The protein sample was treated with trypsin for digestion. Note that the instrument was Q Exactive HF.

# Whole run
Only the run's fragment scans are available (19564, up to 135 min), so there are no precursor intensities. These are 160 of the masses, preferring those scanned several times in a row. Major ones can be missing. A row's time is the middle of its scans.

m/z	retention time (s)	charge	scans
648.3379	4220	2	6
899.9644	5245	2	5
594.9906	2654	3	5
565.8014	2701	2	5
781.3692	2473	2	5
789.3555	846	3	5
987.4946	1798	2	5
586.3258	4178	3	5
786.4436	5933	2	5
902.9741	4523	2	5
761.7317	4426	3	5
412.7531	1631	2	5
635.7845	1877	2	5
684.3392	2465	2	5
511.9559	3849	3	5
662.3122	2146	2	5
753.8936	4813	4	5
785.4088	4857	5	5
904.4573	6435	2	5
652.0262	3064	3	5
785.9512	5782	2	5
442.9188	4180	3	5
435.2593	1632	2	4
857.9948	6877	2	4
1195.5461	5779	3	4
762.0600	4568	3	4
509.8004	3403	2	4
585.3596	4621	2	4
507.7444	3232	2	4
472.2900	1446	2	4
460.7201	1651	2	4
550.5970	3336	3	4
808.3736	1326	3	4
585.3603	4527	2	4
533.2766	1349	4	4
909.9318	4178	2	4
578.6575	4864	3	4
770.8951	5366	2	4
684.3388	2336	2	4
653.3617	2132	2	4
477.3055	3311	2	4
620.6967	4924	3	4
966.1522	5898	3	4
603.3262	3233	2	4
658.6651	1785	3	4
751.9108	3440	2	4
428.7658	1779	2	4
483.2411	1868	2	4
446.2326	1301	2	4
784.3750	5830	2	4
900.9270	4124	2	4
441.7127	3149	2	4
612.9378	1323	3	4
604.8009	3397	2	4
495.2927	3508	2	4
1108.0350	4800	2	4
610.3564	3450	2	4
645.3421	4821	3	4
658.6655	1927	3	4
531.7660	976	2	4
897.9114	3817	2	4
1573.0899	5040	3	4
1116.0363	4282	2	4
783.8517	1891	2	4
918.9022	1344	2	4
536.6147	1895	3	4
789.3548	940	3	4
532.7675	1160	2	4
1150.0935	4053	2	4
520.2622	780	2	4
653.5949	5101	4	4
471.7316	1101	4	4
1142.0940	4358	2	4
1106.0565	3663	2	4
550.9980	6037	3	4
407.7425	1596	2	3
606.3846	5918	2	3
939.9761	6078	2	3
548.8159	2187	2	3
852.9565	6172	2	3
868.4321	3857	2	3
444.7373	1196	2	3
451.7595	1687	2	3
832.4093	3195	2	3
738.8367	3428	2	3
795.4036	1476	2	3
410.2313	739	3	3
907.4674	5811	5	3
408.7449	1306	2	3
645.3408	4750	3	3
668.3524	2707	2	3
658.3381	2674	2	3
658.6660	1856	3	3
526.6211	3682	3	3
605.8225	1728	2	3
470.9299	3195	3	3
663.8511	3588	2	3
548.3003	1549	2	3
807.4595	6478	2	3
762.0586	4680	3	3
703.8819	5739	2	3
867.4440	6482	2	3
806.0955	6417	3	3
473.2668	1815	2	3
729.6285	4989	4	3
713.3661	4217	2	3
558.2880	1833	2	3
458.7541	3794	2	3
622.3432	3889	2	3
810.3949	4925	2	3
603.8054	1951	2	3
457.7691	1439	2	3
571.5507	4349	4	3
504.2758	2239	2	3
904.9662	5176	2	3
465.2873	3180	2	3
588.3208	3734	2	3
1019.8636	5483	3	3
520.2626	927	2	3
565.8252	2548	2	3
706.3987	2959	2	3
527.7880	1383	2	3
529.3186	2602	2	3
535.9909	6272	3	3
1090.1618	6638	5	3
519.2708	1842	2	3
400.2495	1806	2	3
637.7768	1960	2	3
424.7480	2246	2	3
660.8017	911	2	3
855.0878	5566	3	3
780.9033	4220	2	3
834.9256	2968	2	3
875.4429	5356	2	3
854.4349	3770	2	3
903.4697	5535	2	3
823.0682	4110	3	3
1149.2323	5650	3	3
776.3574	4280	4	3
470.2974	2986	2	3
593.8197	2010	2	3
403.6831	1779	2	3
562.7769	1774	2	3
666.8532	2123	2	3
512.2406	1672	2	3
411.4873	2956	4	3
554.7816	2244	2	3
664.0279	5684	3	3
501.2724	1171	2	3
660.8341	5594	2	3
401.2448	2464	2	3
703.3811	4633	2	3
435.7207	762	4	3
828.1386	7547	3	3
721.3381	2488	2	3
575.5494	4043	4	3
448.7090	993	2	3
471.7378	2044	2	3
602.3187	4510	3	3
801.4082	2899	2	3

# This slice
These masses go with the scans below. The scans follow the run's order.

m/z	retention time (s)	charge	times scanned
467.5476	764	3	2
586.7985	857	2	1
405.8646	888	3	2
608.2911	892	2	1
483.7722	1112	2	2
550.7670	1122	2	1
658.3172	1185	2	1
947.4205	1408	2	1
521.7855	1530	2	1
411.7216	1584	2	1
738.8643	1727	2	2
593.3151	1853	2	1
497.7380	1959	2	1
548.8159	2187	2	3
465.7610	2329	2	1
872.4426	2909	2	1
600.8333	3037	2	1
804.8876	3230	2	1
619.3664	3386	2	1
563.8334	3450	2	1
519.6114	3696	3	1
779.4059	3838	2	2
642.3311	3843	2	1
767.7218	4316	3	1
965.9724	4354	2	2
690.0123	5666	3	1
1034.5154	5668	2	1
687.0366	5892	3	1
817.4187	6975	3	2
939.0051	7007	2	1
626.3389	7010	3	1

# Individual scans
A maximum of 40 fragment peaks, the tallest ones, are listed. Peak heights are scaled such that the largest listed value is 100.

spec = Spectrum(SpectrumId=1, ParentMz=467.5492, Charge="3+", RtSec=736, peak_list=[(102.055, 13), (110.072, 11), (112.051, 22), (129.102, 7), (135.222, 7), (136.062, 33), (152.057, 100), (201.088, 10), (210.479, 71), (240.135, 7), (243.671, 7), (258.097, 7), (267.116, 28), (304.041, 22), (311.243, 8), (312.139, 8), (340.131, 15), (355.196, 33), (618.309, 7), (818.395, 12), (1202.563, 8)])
Match: TTFSADDSDARSK
Confidence: possible, 50%
Lower-ranked matches: none of these (possible, 50%)
Peak annotations:
y1-H2O	129.102

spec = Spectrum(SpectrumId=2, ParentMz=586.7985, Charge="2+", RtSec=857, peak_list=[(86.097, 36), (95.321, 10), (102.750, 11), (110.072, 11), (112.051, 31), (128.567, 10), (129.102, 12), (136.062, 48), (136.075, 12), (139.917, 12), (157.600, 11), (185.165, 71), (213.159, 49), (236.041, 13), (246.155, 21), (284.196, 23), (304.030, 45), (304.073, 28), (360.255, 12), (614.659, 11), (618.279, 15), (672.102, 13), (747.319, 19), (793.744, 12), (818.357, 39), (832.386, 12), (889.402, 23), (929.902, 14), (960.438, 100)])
Match: LVAAAEQEDAR
Confidence: confident, 99%
Peak annotations:
imm(L/I)	86.097
a2	185.165
b2	213.159
y2	246.155
b3	284.196
y5	618.279
y6	747.319
y7	818.357
y8	889.402
y9	960.438

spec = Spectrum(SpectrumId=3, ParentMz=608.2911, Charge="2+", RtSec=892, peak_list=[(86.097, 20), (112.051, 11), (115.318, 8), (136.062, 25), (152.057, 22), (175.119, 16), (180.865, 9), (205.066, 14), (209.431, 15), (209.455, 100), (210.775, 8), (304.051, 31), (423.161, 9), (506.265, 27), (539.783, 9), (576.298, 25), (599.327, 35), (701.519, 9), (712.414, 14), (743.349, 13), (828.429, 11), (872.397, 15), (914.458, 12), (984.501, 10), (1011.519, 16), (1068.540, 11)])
Match: M(+15.99)GPSDISTHVR
Confidence: confident, 99%
Peak annotations:
imm(L/I)	86.097
y1	175.119
b2	205.066
y9++	506.265
y5	599.327
y6	712.414
y8	914.458
y9	1011.519
y10	1068.540

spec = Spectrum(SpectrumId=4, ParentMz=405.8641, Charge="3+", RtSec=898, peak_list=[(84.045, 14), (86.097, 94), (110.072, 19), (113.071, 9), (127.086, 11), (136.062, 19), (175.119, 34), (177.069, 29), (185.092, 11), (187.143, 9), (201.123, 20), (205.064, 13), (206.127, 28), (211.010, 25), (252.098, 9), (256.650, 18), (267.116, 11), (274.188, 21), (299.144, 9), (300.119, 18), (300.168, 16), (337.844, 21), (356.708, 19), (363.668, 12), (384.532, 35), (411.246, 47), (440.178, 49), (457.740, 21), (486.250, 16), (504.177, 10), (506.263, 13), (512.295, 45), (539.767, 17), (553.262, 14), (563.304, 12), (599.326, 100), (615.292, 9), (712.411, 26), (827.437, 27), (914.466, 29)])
Same neutral mass as scan 3, at another charge and at about the same time. Recurring here: that scan's b2, y1, y5, y6, y8 and y9++.
Match: M(+15.99)GPSDISTHVR
Confidence: confident, 99%
Peak annotations:
imm(L/I)	86.097
imm(H)	110.072
y1	175.119
a2	177.069
PS internal	185.092
IS internal	201.123
b2	205.064
y3++	206.127
y4++	256.650
y2	274.188
PSD internal	300.119
y5++	300.168
y9+++	337.844
y6++	356.708
parent-CH4SO+++	384.532
y3	411.246
b5-CH4SO	440.178
y8++	457.740
b5	504.177
y9++	506.263
y4	512.295
b6-CH4SO	553.262
y5	599.326
y6	712.411
y7	827.437
y8	914.466

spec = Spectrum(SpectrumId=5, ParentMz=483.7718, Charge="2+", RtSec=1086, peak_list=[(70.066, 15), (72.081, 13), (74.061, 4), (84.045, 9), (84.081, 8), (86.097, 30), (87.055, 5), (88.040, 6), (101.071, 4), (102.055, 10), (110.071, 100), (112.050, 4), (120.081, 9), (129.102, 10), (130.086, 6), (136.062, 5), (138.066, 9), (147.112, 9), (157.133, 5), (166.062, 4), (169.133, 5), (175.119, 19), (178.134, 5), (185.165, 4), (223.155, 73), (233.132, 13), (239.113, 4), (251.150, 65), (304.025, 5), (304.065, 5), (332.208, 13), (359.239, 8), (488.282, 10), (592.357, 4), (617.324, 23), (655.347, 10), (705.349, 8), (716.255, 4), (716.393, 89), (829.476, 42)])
Match: HLVEEALR
Confidence: confident, 99%
Peak annotations:
imm(V)	72.081
imm(E-H2O)	84.045
imm(L/I)	86.097
imm(E)	102.055
imm(H)	110.071
y1	175.119
a2	223.155
b2	251.150
b3-H2O	332.208
y3	359.239
y4	488.282
y5	617.324
y6	716.393
y7	829.476

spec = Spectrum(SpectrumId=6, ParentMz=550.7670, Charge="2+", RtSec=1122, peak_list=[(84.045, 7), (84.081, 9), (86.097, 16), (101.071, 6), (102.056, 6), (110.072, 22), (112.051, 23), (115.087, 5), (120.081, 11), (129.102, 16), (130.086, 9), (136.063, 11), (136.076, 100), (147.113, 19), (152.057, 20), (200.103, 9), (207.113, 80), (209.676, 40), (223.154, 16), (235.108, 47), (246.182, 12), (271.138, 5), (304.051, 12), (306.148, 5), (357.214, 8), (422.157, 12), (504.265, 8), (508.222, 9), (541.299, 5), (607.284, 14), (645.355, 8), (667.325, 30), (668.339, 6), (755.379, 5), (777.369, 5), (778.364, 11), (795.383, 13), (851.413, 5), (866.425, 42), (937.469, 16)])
Match: YAAQYEEVK
Confidence: confident, 99%
Peak annotations:
imm(E-H2O)	84.045
imm(K-NH3)	84.081
imm(Q)	101.071
imm(E)	102.056
y1-H2O	129.102
y1-NH3	130.086
imm(Y)	136.076
y1	147.113
AQ internal	200.103
a2	207.113
b2	235.108
y2	246.182
AAQ internal	271.138
b3	306.148
y3-H2O	357.214
YEE internal	422.157
y4	504.265
y5	667.325
y6-H2O	777.369
y6-NH3	778.364
y6	795.383
y7	866.425
y8	937.469

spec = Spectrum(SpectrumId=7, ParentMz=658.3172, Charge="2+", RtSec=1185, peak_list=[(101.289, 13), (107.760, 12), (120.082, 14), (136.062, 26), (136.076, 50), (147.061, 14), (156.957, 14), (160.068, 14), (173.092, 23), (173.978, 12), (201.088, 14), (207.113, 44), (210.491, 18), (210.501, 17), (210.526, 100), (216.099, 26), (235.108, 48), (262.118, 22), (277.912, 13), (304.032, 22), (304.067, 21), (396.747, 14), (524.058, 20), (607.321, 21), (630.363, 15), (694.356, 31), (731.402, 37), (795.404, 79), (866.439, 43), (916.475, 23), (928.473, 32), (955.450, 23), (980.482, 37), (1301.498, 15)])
Match: YATNATSM(+15.99)ALTR
Confidence: confident, 99%
Peak annotations:
imm(Y)	136.076
a2	207.113
b2	235.108
y5	607.321
y6	694.356
y7-CH4SO	731.402
y7	795.404
y8	866.439
y9	980.482

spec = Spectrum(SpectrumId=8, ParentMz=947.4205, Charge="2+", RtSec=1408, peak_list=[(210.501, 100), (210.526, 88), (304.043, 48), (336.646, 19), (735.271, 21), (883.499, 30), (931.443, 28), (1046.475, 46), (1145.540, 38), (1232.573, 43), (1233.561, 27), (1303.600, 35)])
Match: DSVDSSASVDGGQQGDLEK
Confidence: probable, 90%
Peak annotations:
y9	931.443
y10	1046.475
y11	1145.540
y12	1232.573
y13	1303.600

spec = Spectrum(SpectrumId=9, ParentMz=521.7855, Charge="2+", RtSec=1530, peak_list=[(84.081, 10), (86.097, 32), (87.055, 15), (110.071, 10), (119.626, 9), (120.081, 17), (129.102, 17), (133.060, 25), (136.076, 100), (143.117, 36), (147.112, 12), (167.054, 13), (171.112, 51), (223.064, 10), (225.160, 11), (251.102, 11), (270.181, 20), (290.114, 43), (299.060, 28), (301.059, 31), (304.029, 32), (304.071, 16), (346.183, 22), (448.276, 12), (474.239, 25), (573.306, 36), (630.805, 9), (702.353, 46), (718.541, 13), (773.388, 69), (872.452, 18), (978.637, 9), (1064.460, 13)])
Match: GLVAEVQGGGR
Confidence: confident, 99%
Peak annotations:
imm(L/I)	86.097
a2	143.117
b2	171.112
b3	270.181
y4	346.183
y5	474.239
y6	573.306
y7	702.353
y8	773.388
y9	872.452

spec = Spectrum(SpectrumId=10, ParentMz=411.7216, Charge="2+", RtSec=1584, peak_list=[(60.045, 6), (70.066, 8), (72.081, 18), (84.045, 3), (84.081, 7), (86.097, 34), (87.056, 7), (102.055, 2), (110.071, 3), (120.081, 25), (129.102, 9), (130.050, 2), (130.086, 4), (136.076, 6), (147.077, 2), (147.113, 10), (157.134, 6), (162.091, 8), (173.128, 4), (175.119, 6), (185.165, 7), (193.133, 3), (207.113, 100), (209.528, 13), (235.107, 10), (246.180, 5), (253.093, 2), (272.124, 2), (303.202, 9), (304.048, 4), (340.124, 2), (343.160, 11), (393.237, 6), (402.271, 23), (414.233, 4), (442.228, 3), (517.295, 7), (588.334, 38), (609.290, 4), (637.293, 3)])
Match: SFADVGVK
Confidence: confident, 99%
Peak annotations:
a1	60.045
imm(V)	72.081
imm(K-NH3)	84.081
imm(F)	120.081
y1-H2O	129.102
y1-NH3	130.086
y1	147.113
a2	207.113
b2	235.107
y2	246.180
DVG internal	272.124
y3	303.202
ADVG internal	343.160
y4	402.271
y5	517.295
y6	588.334

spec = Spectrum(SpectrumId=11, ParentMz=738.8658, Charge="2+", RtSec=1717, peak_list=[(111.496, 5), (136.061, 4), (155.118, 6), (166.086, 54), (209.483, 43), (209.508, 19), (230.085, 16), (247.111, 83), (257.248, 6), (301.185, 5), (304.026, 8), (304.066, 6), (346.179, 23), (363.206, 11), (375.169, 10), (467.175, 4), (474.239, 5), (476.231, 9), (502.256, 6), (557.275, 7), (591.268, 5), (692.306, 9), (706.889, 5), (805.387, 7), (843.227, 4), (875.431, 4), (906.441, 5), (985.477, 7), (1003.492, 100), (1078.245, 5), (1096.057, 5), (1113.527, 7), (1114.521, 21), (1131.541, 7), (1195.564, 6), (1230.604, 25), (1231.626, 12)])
Match: VM(+15.99)VQPTLTDEEAK
Confidence: confident, 99%
Peak annotations:
b2	247.111
b3	346.179
M(+15.99)VQ internal	375.169
b4	474.239
y4	476.231
y9++	502.256
y10-H2O++	557.275
y5	591.268
y6	692.306
y7	805.387
y8	906.441
y9-H2O	985.477
y9	1003.492
b10-NH3	1113.527
y10-NH3	1114.521
y10	1131.541
y11	1230.604

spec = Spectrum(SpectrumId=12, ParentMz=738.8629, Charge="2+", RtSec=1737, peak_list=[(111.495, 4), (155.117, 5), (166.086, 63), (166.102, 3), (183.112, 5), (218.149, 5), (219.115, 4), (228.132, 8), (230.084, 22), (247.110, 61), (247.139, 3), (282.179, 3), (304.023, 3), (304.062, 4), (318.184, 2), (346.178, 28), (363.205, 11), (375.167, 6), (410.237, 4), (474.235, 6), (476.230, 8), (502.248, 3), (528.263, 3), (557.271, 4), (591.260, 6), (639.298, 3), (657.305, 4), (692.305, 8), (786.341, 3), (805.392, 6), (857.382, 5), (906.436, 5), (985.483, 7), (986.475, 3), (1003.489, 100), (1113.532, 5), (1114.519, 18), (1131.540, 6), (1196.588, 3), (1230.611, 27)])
The same precursor as scan 11 and at about the same time. The peaks in common include that scan's y5, y6, y7, y8, y9, y9++, y10 and y11.
Match: VM(+15.99)VQPTLTDEEAK
Confidence: confident, 99%
Peak annotations:
b2-CH4SO	183.112
y2	218.149
a2	219.115
VQ internal	228.132
b2	247.110
b3-CH4SO	282.179
a3	318.184
b3	346.178
M(+15.99)VQ internal	375.167
b4-CH4SO	410.237
b4	474.235
y4	476.230
y9++	502.248
PTLTD internal	528.263
y10-H2O++	557.271
y5	591.260
PTLTDE internal	657.305
y6	692.305
y7	805.392
y8	906.436
y9-H2O	985.483
y9	1003.489
y10-H2O	1113.532
y10-NH3	1114.519
y10	1131.540
y11	1230.611

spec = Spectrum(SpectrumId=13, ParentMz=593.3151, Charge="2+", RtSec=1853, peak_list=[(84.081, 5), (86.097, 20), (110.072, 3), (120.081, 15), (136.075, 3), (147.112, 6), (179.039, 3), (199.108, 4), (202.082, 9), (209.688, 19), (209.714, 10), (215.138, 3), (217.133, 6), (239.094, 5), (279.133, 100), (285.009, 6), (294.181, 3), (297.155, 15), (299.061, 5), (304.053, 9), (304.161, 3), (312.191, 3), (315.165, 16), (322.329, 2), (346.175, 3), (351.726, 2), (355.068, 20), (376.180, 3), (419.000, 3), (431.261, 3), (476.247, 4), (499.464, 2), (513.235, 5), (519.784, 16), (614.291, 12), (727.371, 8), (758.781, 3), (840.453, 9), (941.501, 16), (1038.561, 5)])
Match: FPTLITHNDK
Confidence: confident, 99%
Peak annotations:
imm(K-NH3)	84.081
imm(L/I)	86.097
imm(H)	110.072
imm(F)	120.081
y1	147.112
a2	217.133
PTL-H2O internal	294.181
PTL internal	312.191
b3	346.175
y3	376.180
y4	513.235
y9++	519.784
y5	614.291
y6	727.371
y7	840.453
y8	941.501
y9	1038.561

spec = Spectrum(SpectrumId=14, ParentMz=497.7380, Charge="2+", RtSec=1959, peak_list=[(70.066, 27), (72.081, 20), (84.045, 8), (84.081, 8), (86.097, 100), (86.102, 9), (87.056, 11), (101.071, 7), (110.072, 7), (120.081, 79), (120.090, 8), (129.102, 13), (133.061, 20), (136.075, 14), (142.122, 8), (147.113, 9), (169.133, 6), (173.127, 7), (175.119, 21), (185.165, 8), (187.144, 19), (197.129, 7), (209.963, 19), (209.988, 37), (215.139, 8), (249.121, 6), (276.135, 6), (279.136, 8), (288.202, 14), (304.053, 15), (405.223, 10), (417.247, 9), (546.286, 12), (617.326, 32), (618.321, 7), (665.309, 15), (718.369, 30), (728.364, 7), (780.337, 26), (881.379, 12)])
Match: no peptide assigned

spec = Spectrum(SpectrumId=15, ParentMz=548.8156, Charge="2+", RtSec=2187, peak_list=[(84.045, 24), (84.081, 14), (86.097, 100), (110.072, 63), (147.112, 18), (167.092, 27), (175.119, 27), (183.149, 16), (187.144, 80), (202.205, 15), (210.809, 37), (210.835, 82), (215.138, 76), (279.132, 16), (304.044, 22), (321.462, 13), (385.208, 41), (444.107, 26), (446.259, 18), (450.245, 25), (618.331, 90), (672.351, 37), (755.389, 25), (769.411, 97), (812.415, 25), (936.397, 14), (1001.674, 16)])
Match: TLLPPEEVAK
Confidence: confident, 99%
Peak annotations:
imm(E-H2O)	84.045
imm(K-NH3)	84.081
imm(L/I)	86.097
y1	147.112
a2	187.144
b2	215.138
y7++	385.208
y4	446.259
y6	672.351
y7	769.411

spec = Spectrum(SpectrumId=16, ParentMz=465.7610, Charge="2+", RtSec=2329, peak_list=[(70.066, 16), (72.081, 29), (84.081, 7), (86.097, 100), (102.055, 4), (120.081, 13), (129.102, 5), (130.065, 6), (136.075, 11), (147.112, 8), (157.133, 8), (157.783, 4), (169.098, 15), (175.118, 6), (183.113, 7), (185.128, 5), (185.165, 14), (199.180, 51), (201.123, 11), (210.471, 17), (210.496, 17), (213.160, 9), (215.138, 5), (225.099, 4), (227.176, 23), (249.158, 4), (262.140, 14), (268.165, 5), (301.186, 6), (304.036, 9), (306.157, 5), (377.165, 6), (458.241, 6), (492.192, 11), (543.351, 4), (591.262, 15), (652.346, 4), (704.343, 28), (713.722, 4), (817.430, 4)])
Match: LLLVDDDK
Confidence: confident, 99%
Peak annotations:
imm(V)	72.081
imm(K-NH3)	84.081
imm(L/I)	86.097
y1-H2O	129.102
y1	147.112
LV-CO internal	185.165
a2	199.180
LV internal	213.160
b2	227.176
y2	262.140
y3	377.165
y4	492.192
y5	591.262
y6	704.343
y7	817.430

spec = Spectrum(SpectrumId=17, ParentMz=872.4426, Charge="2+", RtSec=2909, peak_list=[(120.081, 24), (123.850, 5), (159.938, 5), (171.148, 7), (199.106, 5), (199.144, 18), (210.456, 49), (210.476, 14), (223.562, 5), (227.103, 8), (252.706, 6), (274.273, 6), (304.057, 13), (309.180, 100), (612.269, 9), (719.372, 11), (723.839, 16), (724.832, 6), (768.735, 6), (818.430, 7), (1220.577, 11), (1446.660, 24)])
Match: VVVPEADTDVSVGSVDR
Confidence: probable, 90%
Peak annotations:
a2	171.148
b2	199.144
y7	719.372
y14++	723.839
y8	818.430
y12	1220.577
y14	1446.660

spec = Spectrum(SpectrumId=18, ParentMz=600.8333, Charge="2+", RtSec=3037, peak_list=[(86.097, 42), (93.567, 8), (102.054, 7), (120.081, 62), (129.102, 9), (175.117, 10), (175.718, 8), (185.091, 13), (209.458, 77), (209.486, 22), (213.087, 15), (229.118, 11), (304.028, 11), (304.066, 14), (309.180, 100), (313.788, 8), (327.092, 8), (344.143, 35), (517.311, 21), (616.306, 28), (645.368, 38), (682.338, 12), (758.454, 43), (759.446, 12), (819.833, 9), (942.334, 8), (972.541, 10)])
Match: LDDVLQGATLR
Confidence: confident, 99%
Peak annotations:
imm(L/I)	86.097
y1	175.117
b2	229.118
b3	344.143
y5	517.311
y6	645.368
y7	758.454
y9	972.541

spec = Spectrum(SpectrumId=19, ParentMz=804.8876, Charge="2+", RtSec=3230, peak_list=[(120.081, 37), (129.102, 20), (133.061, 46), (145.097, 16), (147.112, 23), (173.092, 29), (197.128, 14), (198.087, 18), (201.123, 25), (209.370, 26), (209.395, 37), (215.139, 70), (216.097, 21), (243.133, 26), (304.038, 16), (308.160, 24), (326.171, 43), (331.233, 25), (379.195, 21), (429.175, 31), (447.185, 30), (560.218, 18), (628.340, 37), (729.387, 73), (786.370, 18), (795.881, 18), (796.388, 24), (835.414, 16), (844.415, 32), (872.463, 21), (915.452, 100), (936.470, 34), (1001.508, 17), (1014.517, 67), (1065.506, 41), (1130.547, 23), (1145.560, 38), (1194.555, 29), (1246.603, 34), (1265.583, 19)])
Match: ELTAEETDM(+15.99)LEALK
Confidence: confident, 99%
Peak annotations:
y1-H2O	129.102
y1	147.112
a2	215.139
b2	243.133
b3-H2O	326.171
y3	331.233
parent-H2O++	795.881
parent-H2O++ isotope	796.388
y7	835.414
y8-CH4SO	872.463
y8	936.470
y9-CH4SO	1001.508
y9	1065.506
y10-CH4SO	1130.547
y10	1194.555
y11	1265.583
Further peaks fit a co-eluting peptide: QSFTMVADTPENLR, 2+, precursor 804.89. Ions: b2 216.097, y5 628.340, y6 729.387, y7 844.415, y8 915.452, y9 1014.517, y10 1145.560, y11 1246.603

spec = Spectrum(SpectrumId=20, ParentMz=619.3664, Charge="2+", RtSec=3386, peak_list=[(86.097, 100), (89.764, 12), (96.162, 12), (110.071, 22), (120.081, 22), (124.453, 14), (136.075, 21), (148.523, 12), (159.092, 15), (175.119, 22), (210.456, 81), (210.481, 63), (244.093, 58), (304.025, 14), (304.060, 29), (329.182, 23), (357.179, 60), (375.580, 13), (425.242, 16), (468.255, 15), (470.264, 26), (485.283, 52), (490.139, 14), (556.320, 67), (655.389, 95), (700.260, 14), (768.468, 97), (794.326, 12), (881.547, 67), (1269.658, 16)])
Match: GDAIILVAPVNR
Confidence: confident, 99%
Peak annotations:
imm(L/I)	86.097
y1	175.119
b3	244.093
a4	329.182
b4	357.179
y4-NH3	468.255
b5	470.264
y4	485.283
y5	556.320
y6	655.389
y7	768.468
y8	881.547

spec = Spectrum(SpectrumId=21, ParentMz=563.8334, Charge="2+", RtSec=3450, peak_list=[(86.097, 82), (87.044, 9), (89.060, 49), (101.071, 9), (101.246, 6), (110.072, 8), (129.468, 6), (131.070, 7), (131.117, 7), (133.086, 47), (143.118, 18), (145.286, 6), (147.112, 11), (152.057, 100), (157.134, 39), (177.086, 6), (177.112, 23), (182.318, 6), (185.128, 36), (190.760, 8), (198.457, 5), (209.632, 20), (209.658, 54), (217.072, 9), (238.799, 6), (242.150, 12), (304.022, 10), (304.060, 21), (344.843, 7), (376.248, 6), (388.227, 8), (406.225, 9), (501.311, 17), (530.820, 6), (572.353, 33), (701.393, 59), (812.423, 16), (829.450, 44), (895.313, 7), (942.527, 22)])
Match: ALLQEALNVR
Confidence: confident, 99%
Peak annotations:
imm(L/I)	86.097
imm(Q)	101.071
a2	157.134
b2	185.128
LQ internal	242.150
y3	388.227
y7-H2O++	406.225
y4	501.311
y5	572.353
y6	701.393
y7-NH3	812.423
y7	829.450
y8	942.527

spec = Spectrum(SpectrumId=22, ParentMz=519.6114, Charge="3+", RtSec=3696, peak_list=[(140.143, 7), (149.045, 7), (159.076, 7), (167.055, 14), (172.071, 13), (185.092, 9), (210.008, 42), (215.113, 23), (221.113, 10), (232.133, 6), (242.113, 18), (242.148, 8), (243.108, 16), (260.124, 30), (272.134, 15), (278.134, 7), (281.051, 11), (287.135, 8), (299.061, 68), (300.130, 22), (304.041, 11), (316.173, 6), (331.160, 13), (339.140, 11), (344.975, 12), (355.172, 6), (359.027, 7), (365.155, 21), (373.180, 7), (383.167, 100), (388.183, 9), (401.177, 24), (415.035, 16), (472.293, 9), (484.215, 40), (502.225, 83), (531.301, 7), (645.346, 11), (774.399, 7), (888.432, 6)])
Match: AAVVSGLANENGLWR
Confidence: probable, 90%
Peak annotations:
b3	242.148
y4	531.301
y5	645.346
y6	774.399
y7	888.432

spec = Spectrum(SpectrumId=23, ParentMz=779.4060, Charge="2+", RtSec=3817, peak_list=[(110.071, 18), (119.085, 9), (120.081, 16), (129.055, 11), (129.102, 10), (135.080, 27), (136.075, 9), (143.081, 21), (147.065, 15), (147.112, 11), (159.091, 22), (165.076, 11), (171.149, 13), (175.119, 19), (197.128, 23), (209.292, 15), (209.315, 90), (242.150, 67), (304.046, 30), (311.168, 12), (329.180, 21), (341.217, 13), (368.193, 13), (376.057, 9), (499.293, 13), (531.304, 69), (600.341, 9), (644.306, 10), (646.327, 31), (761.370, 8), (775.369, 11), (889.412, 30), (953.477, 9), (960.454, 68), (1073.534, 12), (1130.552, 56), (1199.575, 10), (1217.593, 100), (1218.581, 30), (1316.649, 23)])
Relative to scan 22, this peptide measures about 0.99 Da heavier. The peaks in common include that scan's b3 and y4. Shifted by that mass: that scan's y5 to 646.327, y6 to 775.369, y7 to 889.412.
Match: AAVVSGLANEN(+0.98)GLWR
Confidence: confident, 99%
Peak annotations:
b2	143.081
imm(W)	159.091
y1	175.119
b3	242.150
SGLA internal	329.180
b4	341.217
y4	531.304
y5	646.327
y6	775.369
y7	889.412
y8	960.454
y9	1073.534
y10	1130.552
y11-H2O	1199.575
y11	1217.593
y12	1316.649

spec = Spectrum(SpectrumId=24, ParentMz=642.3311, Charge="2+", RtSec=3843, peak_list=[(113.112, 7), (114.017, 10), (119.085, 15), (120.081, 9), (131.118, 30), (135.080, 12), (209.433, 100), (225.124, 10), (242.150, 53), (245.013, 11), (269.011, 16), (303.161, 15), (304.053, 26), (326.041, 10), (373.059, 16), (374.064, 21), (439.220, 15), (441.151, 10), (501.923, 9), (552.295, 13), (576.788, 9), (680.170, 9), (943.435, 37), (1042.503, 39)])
Match: LQVFEDLYEK
Confidence: probable, 90%
Peak annotations:
imm(F)	120.081
b2-NH3	225.124
b2	242.150
y3	439.220
y4	552.295
y9-H2O++	576.788
y7	943.435
y8	1042.503

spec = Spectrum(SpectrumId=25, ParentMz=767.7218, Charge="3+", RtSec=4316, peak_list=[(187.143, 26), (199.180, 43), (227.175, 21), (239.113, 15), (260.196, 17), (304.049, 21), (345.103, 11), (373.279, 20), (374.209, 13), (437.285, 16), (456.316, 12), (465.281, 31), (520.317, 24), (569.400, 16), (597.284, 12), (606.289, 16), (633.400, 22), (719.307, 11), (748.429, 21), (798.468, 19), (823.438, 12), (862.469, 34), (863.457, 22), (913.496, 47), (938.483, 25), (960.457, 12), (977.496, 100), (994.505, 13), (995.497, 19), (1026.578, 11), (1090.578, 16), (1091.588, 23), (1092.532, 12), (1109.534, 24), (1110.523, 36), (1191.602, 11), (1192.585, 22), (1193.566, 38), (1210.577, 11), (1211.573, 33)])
Match: unknown
A peptide near this m/z would explain some peaks: IITHPNFNGNTLDNDIM(+15.99)LIK, 3+, precursor 767.06. Ions: b2 227.175, y2 260.196, y3 373.279, b4 465.281, y4 520.317, y5 633.400, y6 748.429, y7 862.469, y8 977.496, b9 994.505, y9 1090.578

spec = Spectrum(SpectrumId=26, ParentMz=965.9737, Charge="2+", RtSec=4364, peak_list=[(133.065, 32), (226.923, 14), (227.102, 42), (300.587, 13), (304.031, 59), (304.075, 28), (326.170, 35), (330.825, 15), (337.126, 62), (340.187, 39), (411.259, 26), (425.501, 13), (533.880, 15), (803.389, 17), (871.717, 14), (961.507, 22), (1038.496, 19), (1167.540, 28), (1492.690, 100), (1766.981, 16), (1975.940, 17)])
Match: VPELPEVESFDEVGTGAR
Confidence: possible, 60%
Lower-ranked matches: none of these (possible, 40%)
Peak annotations:
b3	326.170
PEL internal	340.187
y15++	803.389
y14	1492.690

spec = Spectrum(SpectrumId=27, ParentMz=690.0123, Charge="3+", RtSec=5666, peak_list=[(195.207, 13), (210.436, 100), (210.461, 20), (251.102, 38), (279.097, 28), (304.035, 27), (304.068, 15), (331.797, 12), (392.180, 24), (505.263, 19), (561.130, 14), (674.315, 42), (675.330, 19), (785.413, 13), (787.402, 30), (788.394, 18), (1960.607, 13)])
Match: DYLLLEEEYILNQEQR
Confidence: probable, 90%
Peak annotations:
a2	251.102
b2	279.097
b3	392.180
b4	505.263
y5	674.315
y6	787.402

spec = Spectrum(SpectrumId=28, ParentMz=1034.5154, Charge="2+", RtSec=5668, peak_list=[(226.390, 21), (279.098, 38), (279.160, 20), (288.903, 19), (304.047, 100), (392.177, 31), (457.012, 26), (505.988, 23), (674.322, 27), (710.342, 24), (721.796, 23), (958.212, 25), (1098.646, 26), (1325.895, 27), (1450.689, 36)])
Same neutral mass as scan 27, at another charge and at about the same time. The peaks in common include that scan's b2, b3 and y5.
Match: DYLLLEEEYILNQEQR
Confidence: probable, 90%
Peak annotations:
b2	279.098
b3	392.177
y5	674.322
y11	1450.689

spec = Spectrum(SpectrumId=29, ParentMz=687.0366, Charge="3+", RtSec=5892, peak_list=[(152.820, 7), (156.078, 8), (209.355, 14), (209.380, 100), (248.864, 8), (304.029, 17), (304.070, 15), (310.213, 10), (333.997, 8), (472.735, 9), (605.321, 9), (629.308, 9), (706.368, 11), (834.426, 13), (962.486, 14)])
Match: VDEATLIELLQQTSAASAAK
Confidence: probable, 90%
Peak annotations:
y7	605.321
b6	629.308
y8	706.368
y9	834.426
y10	962.486

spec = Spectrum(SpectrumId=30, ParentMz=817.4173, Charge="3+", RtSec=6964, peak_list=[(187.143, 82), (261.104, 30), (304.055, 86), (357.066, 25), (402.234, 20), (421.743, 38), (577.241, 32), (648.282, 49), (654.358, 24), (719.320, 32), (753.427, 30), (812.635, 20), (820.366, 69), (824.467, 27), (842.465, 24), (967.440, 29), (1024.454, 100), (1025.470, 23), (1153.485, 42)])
Match: TLPVFNLTVALQEGFTAADDAEK
Confidence: probable, 90%
Peak annotations:
a2	187.143
y5	577.241
y6	648.282
b6-H2O	654.358
y7	719.320
y8	820.366
y9	967.440
y10	1024.454
y11	1153.485

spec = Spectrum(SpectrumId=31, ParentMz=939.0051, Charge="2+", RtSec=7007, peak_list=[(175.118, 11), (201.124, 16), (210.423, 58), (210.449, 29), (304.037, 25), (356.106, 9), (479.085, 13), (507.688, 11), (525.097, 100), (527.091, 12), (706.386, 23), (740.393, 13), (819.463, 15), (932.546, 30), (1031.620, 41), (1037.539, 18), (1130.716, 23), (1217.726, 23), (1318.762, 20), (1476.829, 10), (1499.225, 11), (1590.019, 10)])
Match: EVGDGTTSVVLLAAEFLR
Confidence: confident, 99%
Peak annotations:
y1	175.118
a2	201.124
y6	706.386
y7	819.463
y8	932.546
y9	1031.620
y11	1217.726
y12	1318.762
y14	1476.829

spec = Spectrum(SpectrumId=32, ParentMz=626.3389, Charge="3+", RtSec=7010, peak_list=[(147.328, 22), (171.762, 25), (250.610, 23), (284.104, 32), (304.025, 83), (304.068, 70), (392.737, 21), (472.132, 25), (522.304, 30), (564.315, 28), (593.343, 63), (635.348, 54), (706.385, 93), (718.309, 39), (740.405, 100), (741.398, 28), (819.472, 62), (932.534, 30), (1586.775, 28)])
Match: EVGDGTTSVVLLAAEFLR
Confidence: possible, 60%
Lower-ranked matches: none of these (possible, 40%)
Peak annotations:
y4	564.315
y5	635.348
y6	706.385
y7	819.472

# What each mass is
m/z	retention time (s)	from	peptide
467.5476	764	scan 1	TTFSADDSDARSK (uncertain)
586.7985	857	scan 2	LVAAAEQEDAR
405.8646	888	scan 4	M(+15.99)GPSDISTHVR
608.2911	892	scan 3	M(+15.99)GPSDISTHVR
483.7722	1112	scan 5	HLVEEALR
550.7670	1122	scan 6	YAAQYEEVK
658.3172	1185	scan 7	YATNATSM(+15.99)ALTR
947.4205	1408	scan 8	DSVDSSASVDGGQQGDLEK
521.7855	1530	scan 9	GLVAEVQGGGR
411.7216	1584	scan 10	SFADVGVK
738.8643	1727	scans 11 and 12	VM(+15.99)VQPTLTDEEAK
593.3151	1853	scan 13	FPTLITHNDK
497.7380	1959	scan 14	no label
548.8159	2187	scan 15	TLLPPEEVAK
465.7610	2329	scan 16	LLLVDDDK
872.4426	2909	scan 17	VVVPEADTDVSVGSVDR
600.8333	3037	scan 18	LDDVLQGATLR
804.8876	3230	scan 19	ELTAEETDM(+15.99)LEALK
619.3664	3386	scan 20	GDAIILVAPVNR
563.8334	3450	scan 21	ALLQEALNVR
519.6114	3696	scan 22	AAVVSGLANENGLWR
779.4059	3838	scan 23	AAVVSGLANEN(+0.98)GLWR
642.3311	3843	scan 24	LQVFEDLYEK
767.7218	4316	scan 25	no label
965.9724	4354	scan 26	VPELPEVESFDEVGTGAR (uncertain)
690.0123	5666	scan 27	DYLLLEEEYILNQEQR
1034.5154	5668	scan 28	DYLLLEEEYILNQEQR
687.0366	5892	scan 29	VDEATLIELLQQTSAASAAK
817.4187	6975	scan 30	TLPVFNLTVALQEGFTAADDAEK
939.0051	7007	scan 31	EVGDGTTSVVLLAAEFLR
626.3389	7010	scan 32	EVGDGTTSVVLLAAEFLR (uncertain)